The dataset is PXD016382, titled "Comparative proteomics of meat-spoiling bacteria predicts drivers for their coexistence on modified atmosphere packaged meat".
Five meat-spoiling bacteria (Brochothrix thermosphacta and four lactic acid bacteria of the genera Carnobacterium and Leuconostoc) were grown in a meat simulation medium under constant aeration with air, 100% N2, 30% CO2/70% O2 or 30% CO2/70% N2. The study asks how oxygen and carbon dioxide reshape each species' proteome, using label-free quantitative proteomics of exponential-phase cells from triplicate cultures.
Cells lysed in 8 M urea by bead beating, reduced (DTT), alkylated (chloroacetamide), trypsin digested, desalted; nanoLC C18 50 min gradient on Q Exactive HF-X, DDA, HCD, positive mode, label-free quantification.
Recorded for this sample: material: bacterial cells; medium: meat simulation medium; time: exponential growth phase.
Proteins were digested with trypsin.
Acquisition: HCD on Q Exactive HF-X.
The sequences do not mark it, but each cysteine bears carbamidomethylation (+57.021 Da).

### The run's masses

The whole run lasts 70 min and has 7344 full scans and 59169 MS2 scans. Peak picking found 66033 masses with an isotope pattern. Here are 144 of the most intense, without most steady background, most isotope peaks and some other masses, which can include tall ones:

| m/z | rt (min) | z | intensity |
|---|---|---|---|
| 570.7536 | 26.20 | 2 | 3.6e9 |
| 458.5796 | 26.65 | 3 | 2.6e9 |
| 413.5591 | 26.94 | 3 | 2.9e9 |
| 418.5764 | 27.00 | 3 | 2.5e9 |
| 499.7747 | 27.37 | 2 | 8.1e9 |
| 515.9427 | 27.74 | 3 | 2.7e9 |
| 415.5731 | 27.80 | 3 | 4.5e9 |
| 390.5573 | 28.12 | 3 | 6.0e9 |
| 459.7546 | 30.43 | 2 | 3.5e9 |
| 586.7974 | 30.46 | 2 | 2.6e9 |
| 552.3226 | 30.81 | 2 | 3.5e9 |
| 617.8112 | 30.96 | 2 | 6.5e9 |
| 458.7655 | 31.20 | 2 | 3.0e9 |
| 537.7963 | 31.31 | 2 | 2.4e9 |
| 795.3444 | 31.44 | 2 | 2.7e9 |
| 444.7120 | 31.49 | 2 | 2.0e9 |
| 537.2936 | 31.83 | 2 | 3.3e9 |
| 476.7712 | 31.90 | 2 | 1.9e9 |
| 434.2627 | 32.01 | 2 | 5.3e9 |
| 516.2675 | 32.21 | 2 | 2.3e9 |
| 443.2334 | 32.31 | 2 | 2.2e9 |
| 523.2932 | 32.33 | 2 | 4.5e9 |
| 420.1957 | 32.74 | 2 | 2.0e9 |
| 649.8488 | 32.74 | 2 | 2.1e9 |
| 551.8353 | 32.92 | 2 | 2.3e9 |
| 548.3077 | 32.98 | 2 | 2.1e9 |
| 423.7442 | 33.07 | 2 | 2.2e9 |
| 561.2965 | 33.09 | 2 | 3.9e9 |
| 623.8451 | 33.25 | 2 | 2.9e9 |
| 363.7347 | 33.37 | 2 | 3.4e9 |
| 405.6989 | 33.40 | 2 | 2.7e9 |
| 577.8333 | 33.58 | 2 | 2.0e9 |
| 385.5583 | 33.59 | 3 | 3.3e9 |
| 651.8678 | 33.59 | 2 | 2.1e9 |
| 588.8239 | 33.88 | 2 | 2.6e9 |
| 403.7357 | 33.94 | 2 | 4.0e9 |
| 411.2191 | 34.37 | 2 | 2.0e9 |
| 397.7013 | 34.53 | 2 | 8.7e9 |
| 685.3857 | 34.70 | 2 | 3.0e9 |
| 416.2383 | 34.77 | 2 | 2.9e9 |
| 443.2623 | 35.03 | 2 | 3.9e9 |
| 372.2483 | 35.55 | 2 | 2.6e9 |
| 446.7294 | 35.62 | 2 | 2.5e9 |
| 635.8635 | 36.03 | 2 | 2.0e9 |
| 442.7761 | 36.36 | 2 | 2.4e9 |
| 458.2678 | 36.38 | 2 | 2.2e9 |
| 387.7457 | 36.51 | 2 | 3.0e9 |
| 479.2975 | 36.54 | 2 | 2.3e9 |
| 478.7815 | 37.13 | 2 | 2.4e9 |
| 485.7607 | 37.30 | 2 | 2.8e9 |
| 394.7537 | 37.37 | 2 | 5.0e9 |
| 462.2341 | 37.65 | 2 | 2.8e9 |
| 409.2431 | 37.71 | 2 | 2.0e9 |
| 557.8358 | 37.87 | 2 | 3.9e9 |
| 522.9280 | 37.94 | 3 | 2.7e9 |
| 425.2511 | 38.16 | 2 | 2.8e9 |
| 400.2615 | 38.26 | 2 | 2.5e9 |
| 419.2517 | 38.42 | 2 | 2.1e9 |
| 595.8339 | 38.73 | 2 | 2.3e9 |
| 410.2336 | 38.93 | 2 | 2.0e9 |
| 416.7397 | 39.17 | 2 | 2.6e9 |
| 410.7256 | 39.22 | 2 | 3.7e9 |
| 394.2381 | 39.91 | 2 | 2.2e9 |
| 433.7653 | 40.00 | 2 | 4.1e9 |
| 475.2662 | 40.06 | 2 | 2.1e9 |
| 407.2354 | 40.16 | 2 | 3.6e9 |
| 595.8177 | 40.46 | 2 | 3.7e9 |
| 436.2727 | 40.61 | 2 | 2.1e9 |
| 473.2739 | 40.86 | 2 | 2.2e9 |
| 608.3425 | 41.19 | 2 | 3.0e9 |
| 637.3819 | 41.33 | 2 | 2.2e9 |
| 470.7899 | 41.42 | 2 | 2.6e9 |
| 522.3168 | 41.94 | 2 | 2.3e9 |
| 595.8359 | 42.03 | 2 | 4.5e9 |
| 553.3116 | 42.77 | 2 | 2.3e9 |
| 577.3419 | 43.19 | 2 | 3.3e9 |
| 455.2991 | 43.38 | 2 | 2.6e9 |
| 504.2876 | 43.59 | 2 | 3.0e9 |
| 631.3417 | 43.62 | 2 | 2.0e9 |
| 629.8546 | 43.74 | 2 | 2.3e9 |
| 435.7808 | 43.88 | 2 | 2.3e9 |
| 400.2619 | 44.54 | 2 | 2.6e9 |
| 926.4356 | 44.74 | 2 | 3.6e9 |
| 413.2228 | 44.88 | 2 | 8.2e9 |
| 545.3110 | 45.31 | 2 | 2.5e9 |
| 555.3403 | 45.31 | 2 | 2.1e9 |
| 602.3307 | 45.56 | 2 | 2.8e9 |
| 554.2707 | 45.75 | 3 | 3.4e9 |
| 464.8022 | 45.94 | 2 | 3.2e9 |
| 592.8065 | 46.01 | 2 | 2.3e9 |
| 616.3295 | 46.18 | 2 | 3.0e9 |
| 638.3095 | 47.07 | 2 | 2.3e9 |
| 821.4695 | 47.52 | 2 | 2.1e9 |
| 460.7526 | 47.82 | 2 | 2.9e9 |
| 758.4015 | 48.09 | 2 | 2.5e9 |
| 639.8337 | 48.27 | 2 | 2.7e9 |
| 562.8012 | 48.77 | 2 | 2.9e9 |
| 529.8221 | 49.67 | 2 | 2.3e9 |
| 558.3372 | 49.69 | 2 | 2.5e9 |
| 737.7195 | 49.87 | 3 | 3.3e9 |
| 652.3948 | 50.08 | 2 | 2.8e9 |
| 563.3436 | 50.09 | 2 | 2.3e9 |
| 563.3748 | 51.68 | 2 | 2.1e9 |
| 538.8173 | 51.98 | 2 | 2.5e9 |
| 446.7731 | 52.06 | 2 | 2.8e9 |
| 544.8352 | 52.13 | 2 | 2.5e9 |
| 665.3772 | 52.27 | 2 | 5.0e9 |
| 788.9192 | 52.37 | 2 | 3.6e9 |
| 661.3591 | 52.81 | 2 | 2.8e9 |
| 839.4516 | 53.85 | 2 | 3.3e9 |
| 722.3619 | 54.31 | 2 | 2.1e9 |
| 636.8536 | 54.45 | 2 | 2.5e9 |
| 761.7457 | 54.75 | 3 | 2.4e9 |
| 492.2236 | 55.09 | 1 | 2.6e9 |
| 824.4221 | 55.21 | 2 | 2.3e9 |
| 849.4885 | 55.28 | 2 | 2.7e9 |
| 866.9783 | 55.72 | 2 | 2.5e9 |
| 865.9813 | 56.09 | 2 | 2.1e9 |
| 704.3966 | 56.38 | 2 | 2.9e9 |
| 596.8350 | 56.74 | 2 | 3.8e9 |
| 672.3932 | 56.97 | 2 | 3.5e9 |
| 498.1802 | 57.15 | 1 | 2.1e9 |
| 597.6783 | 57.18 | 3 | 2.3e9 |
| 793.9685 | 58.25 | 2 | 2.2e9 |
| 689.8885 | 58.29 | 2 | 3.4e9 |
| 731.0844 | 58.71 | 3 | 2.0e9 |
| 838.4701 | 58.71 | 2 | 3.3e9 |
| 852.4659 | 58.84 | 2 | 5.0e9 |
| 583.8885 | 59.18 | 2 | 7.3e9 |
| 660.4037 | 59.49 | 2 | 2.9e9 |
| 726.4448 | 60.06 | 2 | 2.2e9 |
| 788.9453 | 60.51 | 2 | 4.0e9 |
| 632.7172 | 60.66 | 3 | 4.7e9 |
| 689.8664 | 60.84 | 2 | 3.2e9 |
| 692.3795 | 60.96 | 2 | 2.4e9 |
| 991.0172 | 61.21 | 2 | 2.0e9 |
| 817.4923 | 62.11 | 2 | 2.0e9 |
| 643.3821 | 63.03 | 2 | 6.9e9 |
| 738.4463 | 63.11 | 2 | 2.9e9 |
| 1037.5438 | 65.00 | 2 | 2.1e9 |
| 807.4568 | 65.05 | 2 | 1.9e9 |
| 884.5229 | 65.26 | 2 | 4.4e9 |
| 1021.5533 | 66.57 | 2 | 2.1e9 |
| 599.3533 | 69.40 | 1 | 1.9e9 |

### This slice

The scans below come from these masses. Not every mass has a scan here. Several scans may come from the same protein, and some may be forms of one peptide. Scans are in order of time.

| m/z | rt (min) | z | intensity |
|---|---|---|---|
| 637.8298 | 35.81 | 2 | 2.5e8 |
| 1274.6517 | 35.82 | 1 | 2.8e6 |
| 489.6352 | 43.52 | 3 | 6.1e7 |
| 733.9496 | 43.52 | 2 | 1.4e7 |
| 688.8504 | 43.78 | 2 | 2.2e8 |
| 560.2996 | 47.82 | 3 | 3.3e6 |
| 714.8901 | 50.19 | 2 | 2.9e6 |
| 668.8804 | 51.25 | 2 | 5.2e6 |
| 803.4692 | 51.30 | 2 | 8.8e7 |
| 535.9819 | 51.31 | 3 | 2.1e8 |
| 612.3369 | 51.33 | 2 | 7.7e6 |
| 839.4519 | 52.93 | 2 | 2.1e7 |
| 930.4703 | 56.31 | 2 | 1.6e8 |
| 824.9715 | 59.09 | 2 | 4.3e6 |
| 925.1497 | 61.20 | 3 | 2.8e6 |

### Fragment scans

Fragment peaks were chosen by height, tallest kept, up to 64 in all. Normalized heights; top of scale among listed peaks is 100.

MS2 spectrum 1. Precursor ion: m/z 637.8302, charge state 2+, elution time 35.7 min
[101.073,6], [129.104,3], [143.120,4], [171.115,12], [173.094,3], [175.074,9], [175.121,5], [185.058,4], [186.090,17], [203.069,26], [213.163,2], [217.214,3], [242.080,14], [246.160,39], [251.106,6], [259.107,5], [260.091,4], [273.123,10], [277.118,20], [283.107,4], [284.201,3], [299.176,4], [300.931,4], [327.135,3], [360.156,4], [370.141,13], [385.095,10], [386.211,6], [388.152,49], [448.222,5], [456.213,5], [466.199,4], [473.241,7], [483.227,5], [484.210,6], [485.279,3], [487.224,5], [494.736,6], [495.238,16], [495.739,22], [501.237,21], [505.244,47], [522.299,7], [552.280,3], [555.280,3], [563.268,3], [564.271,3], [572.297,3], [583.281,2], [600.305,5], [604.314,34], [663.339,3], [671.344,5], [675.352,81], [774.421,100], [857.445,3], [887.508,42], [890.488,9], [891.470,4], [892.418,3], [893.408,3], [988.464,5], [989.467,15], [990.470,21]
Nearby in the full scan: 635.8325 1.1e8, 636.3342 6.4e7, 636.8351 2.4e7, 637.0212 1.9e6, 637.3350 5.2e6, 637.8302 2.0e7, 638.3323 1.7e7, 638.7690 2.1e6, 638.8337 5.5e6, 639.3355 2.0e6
Call: DSGQIVAVGSDAR - almost certain, 99%
Protein: Cell shape-determining protein MreB (mreB, A0A1D2KDI7)
Marked peaks:
175.121,y1
246.160,y2
448.222,y4
505.244,y5
604.314,y6
675.352,y7
774.421,y8
887.508,y9
203.069,b2
260.091,b3
388.152,b4
501.237,b5
600.305,b6
671.344,b7
185.058,b2-H2O
242.080,b3-H2O
370.141,b4-H2O
483.227,b5-H2O
484.210,b5-NH3
583.281,b6-NH3
175.074,a2
360.156,a4
473.241,a5
143.120,int. VA-CO
171.115,int. VA
186.090,int. GQ
213.163,int. IV
273.123,int. SGQ
284.201,int. IVA
299.176,int. GQI
386.211,int. SGQI
101.073,Imm-Q

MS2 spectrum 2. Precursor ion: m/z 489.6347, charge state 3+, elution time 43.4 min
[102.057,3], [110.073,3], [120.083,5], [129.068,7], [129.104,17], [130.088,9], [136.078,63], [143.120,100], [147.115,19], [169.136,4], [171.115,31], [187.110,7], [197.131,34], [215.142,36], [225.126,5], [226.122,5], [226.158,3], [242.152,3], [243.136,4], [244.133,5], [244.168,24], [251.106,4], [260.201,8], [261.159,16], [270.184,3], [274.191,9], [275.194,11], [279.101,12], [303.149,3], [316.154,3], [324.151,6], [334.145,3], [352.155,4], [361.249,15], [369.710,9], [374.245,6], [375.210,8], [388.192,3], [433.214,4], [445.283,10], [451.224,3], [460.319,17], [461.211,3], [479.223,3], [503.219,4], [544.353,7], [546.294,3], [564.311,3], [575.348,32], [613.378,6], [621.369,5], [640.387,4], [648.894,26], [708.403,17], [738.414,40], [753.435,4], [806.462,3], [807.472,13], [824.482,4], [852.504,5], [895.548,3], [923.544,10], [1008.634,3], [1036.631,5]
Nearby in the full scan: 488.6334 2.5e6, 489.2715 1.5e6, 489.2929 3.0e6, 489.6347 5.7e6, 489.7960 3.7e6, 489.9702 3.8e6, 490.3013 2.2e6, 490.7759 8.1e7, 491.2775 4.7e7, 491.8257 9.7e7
Call: GIALREPSVVAINK - almost certain, 99%
Protein: Cell shape-determining protein MreB (mreB, A0A1D2KDI7)
Marked peaks:
147.115,y1
261.159,y2
374.245,y3
445.283,y4
544.353,y5
613.378,y11^2+
648.894,y12^2+
171.115,b2
242.152,b3
640.387,b6
824.482,b8
923.544,b9
129.104,y1-H2O
130.088,y1-NH3
244.133,y2-NH3
806.462,b8-H2O
143.120,a2
895.548,a9
270.184,int. VVA
102.057,Imm-E

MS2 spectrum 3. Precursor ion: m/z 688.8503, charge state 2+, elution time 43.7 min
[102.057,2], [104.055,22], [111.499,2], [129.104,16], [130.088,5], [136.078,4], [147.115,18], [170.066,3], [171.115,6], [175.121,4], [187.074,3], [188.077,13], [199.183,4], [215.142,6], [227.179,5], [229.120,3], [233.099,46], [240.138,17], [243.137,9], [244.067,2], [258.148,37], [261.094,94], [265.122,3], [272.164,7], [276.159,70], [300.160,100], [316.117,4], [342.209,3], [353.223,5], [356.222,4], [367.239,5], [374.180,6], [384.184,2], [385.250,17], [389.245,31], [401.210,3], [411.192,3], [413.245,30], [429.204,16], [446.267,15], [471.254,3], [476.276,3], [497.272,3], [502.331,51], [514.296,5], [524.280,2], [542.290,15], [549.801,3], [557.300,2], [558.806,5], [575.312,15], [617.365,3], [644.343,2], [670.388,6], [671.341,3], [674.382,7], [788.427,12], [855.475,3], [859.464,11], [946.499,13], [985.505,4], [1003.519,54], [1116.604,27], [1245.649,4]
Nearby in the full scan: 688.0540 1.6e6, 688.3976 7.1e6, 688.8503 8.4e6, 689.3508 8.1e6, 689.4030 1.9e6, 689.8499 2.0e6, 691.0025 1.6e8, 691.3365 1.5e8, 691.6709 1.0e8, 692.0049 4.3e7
Call: MEIGSANVEGLEK - almost certain, 99%
Protein: Cell shape-determining protein MreB (mreB, A0A1D2KDI7)
Marked peaks:
147.115,y1
276.159,y2
389.245,y3
446.267,y4
575.312,y5
674.382,y6
788.427,y7
859.464,y8
946.499,y9
1003.519,y10
1116.604,y11
558.806,y11^2+
1245.649,y12
261.094,b2
374.180,b3
129.104,y1-H2O
130.088,y1-NH3
258.148,y2-H2O
557.300,y5-H2O
985.505,y10-H2O
549.801,y11-H2O^2+
233.099,a2
171.115,int. IG
187.074,int. EG
215.142,int. EI-CO
229.120,int. VE
243.137,int. EI
300.160,int. EIG
429.204,int. EGLE
102.057,Imm-E
104.055,Imm-M

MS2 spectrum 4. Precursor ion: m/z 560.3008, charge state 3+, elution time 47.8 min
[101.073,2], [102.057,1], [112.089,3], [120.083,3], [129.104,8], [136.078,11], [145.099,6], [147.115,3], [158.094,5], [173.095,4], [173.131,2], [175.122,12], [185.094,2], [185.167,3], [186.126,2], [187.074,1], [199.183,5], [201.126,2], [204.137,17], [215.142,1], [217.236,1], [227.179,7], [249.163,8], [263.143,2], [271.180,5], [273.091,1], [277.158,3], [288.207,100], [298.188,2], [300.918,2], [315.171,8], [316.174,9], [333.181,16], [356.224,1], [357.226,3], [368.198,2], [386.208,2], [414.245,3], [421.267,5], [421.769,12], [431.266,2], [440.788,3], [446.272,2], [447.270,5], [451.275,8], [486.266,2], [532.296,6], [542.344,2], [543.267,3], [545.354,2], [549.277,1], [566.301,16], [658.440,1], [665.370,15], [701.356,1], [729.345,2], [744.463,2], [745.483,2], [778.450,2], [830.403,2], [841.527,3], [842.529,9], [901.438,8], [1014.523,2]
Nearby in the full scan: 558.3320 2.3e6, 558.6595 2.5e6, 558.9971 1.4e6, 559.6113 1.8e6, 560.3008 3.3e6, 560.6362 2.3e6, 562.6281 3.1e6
Call: TAGDKLDEAIVN(+0.98)YIR - almost certain, 99%
Protein: Cell shape-determining protein MreB (mreB, A0A1D2KDI7)
Marked peaks:
175.122,y1
288.207,y2
451.275,y3
566.301,y4
665.370,y5
778.450,y6
173.095,b2
701.356,b7
830.403,b8
901.438,b9
1014.523,b10
158.094,y1-NH3
271.180,y2-NH3
549.277,y4-NH3
145.099,a2
249.163,int. YI-CO
277.158,int. YI
486.266,int. KLDE
102.057,Imm-E
112.089,Imm-R-NH3
136.078,Imm-Y

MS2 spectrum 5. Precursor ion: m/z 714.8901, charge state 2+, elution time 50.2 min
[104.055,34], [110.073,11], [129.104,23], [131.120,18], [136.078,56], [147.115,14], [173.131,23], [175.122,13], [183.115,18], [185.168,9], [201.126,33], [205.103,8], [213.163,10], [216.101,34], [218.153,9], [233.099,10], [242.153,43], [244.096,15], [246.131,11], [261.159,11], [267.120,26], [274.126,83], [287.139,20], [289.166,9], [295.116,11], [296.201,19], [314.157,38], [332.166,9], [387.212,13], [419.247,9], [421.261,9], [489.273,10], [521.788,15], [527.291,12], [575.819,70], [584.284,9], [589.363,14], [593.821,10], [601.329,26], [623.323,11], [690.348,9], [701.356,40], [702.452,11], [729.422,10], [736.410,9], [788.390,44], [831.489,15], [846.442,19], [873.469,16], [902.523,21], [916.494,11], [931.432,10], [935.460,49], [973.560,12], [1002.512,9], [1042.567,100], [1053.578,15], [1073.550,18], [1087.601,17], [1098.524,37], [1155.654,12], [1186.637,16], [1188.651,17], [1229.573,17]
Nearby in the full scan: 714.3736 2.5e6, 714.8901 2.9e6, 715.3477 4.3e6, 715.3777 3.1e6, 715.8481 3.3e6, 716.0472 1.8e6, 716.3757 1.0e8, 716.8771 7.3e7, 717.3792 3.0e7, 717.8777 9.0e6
Call: ICIPVGVTGVEER - more likely than not, 80%; anything else - less likely, 20%
Protein: Cell shape-determining protein MreB (mreB, A0A1D2KDI7), if the peptide is right
Marked peaks:
175.122,y1
690.348,y6
846.442,y8
1042.567,y10
521.788,y10^2+
1155.654,y11
274.126,b2
387.212,b3
287.139,y2-NH3
246.131,a2

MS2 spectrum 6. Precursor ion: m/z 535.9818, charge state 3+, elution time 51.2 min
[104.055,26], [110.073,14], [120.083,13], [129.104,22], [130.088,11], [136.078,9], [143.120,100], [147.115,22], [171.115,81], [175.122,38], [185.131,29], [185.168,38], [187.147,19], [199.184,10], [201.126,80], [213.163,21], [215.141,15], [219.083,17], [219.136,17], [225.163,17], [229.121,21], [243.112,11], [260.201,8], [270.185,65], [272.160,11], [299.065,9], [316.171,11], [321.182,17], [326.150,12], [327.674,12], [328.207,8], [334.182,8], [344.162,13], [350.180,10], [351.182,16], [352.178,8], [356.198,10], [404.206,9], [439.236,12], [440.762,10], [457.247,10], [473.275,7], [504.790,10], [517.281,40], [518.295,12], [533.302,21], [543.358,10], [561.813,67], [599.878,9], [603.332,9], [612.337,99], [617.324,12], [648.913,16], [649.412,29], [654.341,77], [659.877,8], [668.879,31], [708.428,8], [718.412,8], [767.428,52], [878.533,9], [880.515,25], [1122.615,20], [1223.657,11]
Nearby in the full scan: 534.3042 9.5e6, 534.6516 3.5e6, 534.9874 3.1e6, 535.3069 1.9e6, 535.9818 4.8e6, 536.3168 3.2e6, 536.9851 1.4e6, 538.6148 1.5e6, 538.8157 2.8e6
Call: GIVLTGGGALLHNIDR - almost certain, 99%
Protein: Cell shape-determining protein MreB (mreB, A0A1D2KDI7)
Marked peaks:
175.122,y1
517.281,y4
654.341,y5
327.674,y5^2+
767.428,y6
880.515,y7
440.762,y7^2+
504.790,y9^2+
533.302,y10^2+
1122.615,y11
561.813,y11^2+
1223.657,y12
612.337,y12^2+
668.879,y13^2+
718.412,y14^2+
171.115,b2
270.185,b3
603.332,y12-H2O^2+
659.877,y13-H2O^2+
143.120,a2
185.131,int. AL
185.168,int. IV-CO
187.147,int. LT-CO
201.126,int. ID-CO
213.163,int. IV
215.141,int. LT
229.121,int. ID
243.112,int. GGGA
110.073,Imm-H

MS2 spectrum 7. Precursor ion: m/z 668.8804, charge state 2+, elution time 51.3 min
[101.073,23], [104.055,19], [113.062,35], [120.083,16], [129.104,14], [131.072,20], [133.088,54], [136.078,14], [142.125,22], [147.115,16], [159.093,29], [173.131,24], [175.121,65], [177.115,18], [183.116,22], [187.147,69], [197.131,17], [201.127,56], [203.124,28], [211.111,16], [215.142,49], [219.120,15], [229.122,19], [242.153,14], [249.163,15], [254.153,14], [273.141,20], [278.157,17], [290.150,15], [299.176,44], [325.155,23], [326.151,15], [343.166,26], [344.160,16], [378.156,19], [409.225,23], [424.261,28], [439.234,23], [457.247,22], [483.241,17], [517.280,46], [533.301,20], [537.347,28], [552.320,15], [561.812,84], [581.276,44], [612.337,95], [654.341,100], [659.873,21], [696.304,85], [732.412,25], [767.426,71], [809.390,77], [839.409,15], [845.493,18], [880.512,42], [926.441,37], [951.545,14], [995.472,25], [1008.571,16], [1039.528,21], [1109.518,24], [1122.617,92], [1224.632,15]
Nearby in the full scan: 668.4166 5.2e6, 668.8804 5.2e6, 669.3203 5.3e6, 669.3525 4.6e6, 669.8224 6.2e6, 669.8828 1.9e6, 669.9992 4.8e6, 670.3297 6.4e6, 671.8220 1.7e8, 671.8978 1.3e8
Against scan 6, the neutral mass is about 269.18 Da lighter. The peaks in common include that scan's y4, y5, y6, y7, y10^2+, y11, y11^2+ and y12^2+.
Call: LTGGGALLHNIDR - almost certain, 99%
Protein: Cell shape-determining protein MreB (mreB, A0A1D2KDI7)
Marked peaks:
175.121,y1
290.150,y2
517.280,y4
654.341,y5
767.426,y6
880.512,y7
951.545,y8
1008.571,y9
533.301,y10^2+
1122.617,y11
561.812,y11^2+
612.337,y12^2+
215.142,b2
457.247,b6
197.131,b2-H2O
254.153,b3-H2O
439.234,b6-H2O
552.320,b7-H2O
187.147,a2
659.873,precursor-H2O^2+
201.127,int. ID-CO
229.122,int. ID
242.153,int. GAL
299.176,int. GGAL
343.166,int. NID

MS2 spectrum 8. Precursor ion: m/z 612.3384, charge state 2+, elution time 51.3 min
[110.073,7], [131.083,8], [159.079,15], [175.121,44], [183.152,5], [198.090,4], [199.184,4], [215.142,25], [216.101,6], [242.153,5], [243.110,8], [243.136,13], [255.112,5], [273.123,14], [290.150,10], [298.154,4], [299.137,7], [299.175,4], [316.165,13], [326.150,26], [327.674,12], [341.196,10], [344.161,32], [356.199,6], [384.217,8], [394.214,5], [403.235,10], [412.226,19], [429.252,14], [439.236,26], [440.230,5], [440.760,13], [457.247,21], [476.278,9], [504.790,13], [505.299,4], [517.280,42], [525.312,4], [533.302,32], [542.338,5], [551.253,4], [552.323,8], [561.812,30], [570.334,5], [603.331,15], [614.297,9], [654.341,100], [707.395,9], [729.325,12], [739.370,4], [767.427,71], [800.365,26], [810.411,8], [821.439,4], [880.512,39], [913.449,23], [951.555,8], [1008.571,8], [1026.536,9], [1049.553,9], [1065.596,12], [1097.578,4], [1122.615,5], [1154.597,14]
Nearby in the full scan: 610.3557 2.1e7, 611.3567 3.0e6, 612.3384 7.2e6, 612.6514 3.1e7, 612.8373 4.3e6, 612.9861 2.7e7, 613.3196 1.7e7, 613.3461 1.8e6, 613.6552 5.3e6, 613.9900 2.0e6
Relative to scan 7, the neutral mass is about 113.08 Da lighter. Recurring here: scan 7's y5, y6, y7, y8, y9, y10^2+, y11 and y11^2+. Shifted by that mass: that scan's b6 to 344.161 (b5 here).
Call: TGGGALLHNIDR - almost certain, 99%
Protein: Cell shape-determining protein MreB (mreB, A0A1D2KDI7)
Marked peaks:
175.121,y1
290.150,y2
403.235,y3
517.280,y4
654.341,y5
767.427,y6
384.217,y6^2+
880.512,y7
440.760,y7^2+
951.555,y8
476.278,y8^2+
1008.571,y9
504.790,y9^2+
1065.596,y10
533.302,y10^2+
1122.615,y11
561.812,y11^2+
159.079,b2
216.101,b3
273.123,b4
344.161,b5
457.247,b6
570.334,b7
707.395,b8
821.439,b9
1049.553,b11
198.090,b3-H2O
255.112,b4-H2O
326.150,b5-H2O
439.236,b6-H2O
552.323,b7-H2O
131.083,a2
316.165,a5
429.252,a6
542.338,a7
603.331,precursor-H2O^2+
242.153,int. GAL
243.110,int. GGGA
299.175,int. GGAL
110.073,Imm-H

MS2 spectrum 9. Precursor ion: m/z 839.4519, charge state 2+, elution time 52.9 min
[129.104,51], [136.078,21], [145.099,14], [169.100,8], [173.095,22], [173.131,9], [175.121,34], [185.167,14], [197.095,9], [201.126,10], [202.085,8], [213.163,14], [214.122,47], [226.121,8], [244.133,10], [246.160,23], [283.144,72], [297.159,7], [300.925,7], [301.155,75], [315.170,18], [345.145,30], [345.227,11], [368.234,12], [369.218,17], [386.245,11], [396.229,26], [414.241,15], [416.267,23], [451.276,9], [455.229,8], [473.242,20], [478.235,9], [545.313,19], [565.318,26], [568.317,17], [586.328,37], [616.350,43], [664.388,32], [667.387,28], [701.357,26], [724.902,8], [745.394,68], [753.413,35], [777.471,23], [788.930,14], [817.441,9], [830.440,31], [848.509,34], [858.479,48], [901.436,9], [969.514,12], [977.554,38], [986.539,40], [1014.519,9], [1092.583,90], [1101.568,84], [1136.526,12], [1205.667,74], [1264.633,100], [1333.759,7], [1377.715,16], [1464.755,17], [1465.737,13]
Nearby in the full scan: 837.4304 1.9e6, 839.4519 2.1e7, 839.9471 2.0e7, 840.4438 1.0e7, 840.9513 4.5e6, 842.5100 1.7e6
Compared with scan 4, this peptide measures about 0.99 Da lighter. Recurring here: scan 4's b2, b7, b9, b10, y1 and y3. Shifted by that mass: scan 4's y4 to 565.318, y5 to 664.388, y6 to 777.471.
Call: TAGDKLDEAIVNYIR - highly likely, 90%
Protein: Cell shape-determining protein MreB (mreB, A0A1D2KDI7)
Marked peaks:
175.121,y1
451.276,y3
565.318,y4
664.388,y5
777.471,y6
848.509,y7
977.554,y8
1092.583,y9
1205.667,y10
1333.759,y11
667.387,y11^2+
724.902,y12^2+
753.413,y13^2+
788.930,y14^2+
173.095,b2
345.145,b4
473.242,b5
586.328,b6
701.357,b7
901.436,b9
1014.519,b10
455.229,b5-H2O
568.317,b6-H2O
145.099,a2
185.167,int. IV-CO
213.163,int. IV
244.133,int. DK
136.078,Imm-Y
Looks chimeric with: VNSLYDQLEAEAVAR, charge 2, m/z 839.44; its peaks: b2 214.122, y2 246.160, b3 301.155, y3 345.227, b4 414.241, y4 416.267, y5 545.313, y6 616.350, y7 745.394, y8 858.479, y9 986.539, y10 1101.568, y11 1264.633, y12 1377.715, y13 1464.755

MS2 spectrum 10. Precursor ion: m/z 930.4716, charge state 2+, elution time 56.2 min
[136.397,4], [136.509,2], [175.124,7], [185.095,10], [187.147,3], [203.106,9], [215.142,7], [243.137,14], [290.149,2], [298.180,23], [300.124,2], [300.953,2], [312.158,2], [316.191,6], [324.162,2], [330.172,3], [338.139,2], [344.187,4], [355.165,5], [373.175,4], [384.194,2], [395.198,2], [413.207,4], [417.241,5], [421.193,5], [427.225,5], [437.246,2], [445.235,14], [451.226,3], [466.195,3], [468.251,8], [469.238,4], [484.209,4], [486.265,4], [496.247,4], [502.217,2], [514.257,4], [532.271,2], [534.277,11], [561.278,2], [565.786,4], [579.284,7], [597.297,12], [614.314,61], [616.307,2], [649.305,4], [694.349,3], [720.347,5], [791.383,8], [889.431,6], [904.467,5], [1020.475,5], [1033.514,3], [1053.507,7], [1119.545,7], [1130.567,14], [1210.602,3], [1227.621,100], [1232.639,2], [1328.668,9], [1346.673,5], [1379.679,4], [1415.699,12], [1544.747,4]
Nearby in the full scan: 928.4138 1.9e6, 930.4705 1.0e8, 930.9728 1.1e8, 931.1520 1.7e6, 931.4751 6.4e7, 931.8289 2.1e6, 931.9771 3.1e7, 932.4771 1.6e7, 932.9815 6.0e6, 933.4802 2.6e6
Call: TTLESTPPELAADIMDR - almost certain, 99%
Protein: Cell shape-determining protein MreB (mreB, A0A1D2KDI7)
Marked peaks:
175.124,y1
290.149,y2
421.193,y3
534.277,y4
649.305,y5
720.347,y6
791.383,y7
904.467,y8
1033.514,y9
1130.567,y10
565.786,y10^2+
1227.621,y11
614.314,y11^2+
1328.668,y12
1415.699,y13
1544.747,y14
203.106,b2
316.191,b3
445.235,b4
532.271,b5
1210.602,y11-NH3
185.095,b2-H2O
298.180,b3-H2O
427.225,b4-H2O
514.257,b5-H2O
417.241,a4
187.147,int. TL-CO
215.142,int. TL
243.137,int. LE
312.158,int. LES-H2O
324.162,int. PPE
330.172,int. LES
344.187,int. TLE
437.246,int. PPEL
597.297,int. PELAAD
Looks chimeric with: ASAATINIVMPYYGYAR, charge 2, m/z 930.98; its peaks: y7 889.431, y8 1020.475, y9 1119.545, y11 1346.673

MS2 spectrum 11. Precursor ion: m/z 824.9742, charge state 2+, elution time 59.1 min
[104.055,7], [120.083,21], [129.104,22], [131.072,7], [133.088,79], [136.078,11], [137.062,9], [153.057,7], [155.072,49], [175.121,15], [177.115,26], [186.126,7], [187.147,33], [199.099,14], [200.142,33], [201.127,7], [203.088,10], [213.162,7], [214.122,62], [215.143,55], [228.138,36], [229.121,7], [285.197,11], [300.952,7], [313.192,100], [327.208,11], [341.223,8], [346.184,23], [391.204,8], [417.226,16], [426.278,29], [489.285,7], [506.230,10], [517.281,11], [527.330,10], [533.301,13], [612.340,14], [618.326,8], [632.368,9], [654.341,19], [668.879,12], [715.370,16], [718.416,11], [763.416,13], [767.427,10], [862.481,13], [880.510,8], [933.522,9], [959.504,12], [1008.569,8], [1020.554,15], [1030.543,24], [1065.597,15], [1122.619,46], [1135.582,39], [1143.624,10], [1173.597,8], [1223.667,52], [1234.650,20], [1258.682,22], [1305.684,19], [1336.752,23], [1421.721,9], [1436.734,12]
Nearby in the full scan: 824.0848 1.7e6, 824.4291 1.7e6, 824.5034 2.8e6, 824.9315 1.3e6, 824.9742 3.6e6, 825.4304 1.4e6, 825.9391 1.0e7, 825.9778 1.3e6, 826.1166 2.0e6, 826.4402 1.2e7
Relative to scan 6, this peptide measures about 43.01 Da heavier. Recurring here: that scan's y6, y7, y10^2+, y11, y12, y12^2+, y13^2+ and y14^2+. Shifted by that mass: that scan's b2 to 214.122, b3 to 313.192.
Call: (+43.01)-GIVLTGGGALLHNIDR - highly likely, 85%; anything else - less likely, 15%
Protein: Cell shape-determining protein MreB (mreB, A0A1D2KDI7)
Marked peaks:
175.121,y1
517.281,y4
654.341,y5
767.427,y6
880.510,y7
1008.569,y9
1065.597,y10
533.301,y10^2+
1122.619,y11
1223.667,y12
612.340,y12^2+
1336.752,y13
668.879,y13^2+
718.416,y14^2+
214.122,b2
313.192,b3
426.278,b4
527.330,b5
186.126,a2
285.197,a3

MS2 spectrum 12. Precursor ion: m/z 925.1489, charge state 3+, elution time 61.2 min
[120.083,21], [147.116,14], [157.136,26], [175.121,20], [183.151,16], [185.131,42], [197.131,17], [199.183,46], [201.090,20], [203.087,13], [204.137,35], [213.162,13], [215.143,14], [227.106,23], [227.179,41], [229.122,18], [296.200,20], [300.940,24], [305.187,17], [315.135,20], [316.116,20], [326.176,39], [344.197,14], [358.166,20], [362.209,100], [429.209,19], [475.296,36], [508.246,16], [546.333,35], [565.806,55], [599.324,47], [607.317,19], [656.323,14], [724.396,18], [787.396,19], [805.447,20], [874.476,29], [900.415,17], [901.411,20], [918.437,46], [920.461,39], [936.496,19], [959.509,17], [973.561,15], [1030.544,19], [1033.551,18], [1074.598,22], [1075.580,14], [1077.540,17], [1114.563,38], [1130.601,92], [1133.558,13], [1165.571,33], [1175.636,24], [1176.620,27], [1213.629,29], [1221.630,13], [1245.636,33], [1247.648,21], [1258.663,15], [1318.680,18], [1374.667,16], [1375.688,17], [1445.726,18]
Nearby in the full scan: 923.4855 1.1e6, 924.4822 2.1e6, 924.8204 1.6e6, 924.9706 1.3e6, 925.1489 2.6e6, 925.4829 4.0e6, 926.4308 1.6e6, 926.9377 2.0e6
Call: LISEETNMPVVIAEDPLDCVAIGTGK picked at isotope +2 - almost certain, 99%
Protein: Cell shape-determining protein MreB (mreB, A0A1D2KDI7)
Marked peaks:
147.116,y1
204.137,y2
305.187,y3
362.209,y4
475.296,y5
546.333,y6
920.461,y9
1033.551,y10
1130.601,y11
565.806,y11^2+
1245.636,y12
1374.667,y13
1445.726,y14
227.179,b2
787.396,b7
918.437,b8
1114.563,b10
1213.629,b11
344.197,y4-H2O
296.200,b3-H2O
901.411,b8-NH3
199.183,a2
157.136,int. IA-CO
185.131,int. IA
197.131,int. PV
201.090,int. AE
213.162,int. VI
229.122,int. LD
316.116,int. AED
326.176,int. DPL

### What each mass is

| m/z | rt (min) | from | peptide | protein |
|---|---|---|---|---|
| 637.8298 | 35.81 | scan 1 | DSGQIVAVGSDAR | mreB |
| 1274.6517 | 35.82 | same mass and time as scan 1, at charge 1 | DSGQIVAVGSDAR | mreB |
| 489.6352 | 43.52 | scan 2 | GIALREPSVVAINK | mreB |
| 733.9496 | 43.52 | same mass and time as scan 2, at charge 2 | GIALREPSVVAINK | mreB |
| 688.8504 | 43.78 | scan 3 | MEIGSANVEGLEK | mreB |
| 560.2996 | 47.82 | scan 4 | TAGDKLDEAIVN(+0.98)YIR | mreB |
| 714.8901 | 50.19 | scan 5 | ICIPVGVTGVEER (uncertain) | mreB, if the peptide is right |
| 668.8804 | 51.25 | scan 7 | LTGGGALLHNIDR | mreB |
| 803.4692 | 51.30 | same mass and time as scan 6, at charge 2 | GIVLTGGGALLHNIDR | mreB |
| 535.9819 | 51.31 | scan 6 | GIVLTGGGALLHNIDR | mreB |
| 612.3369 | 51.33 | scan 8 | TGGGALLHNIDR | mreB |
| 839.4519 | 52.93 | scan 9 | TAGDKLDEAIVNYIR | mreB |
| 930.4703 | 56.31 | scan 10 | TTLESTPPELAADIMDR | mreB |
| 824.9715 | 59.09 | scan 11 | (+43.01)-GIVLTGGGALLHNIDR | mreB |
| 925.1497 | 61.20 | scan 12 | LISEETNMPVVIAEDPLDCVAIGTGK picked at isotope +2 | mreB |

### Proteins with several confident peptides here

- Scans 1, 2, 3, 4, 6, 7, 8, 9, 10, 11 and 12: 9 peptides of Cell shape-determining protein MreB (mreB, A0A1D2KDI7). These scans cover residues 26-52, 180-194, 211-223 and 265-323 of its 338 residues. Scan 5 may belong here too.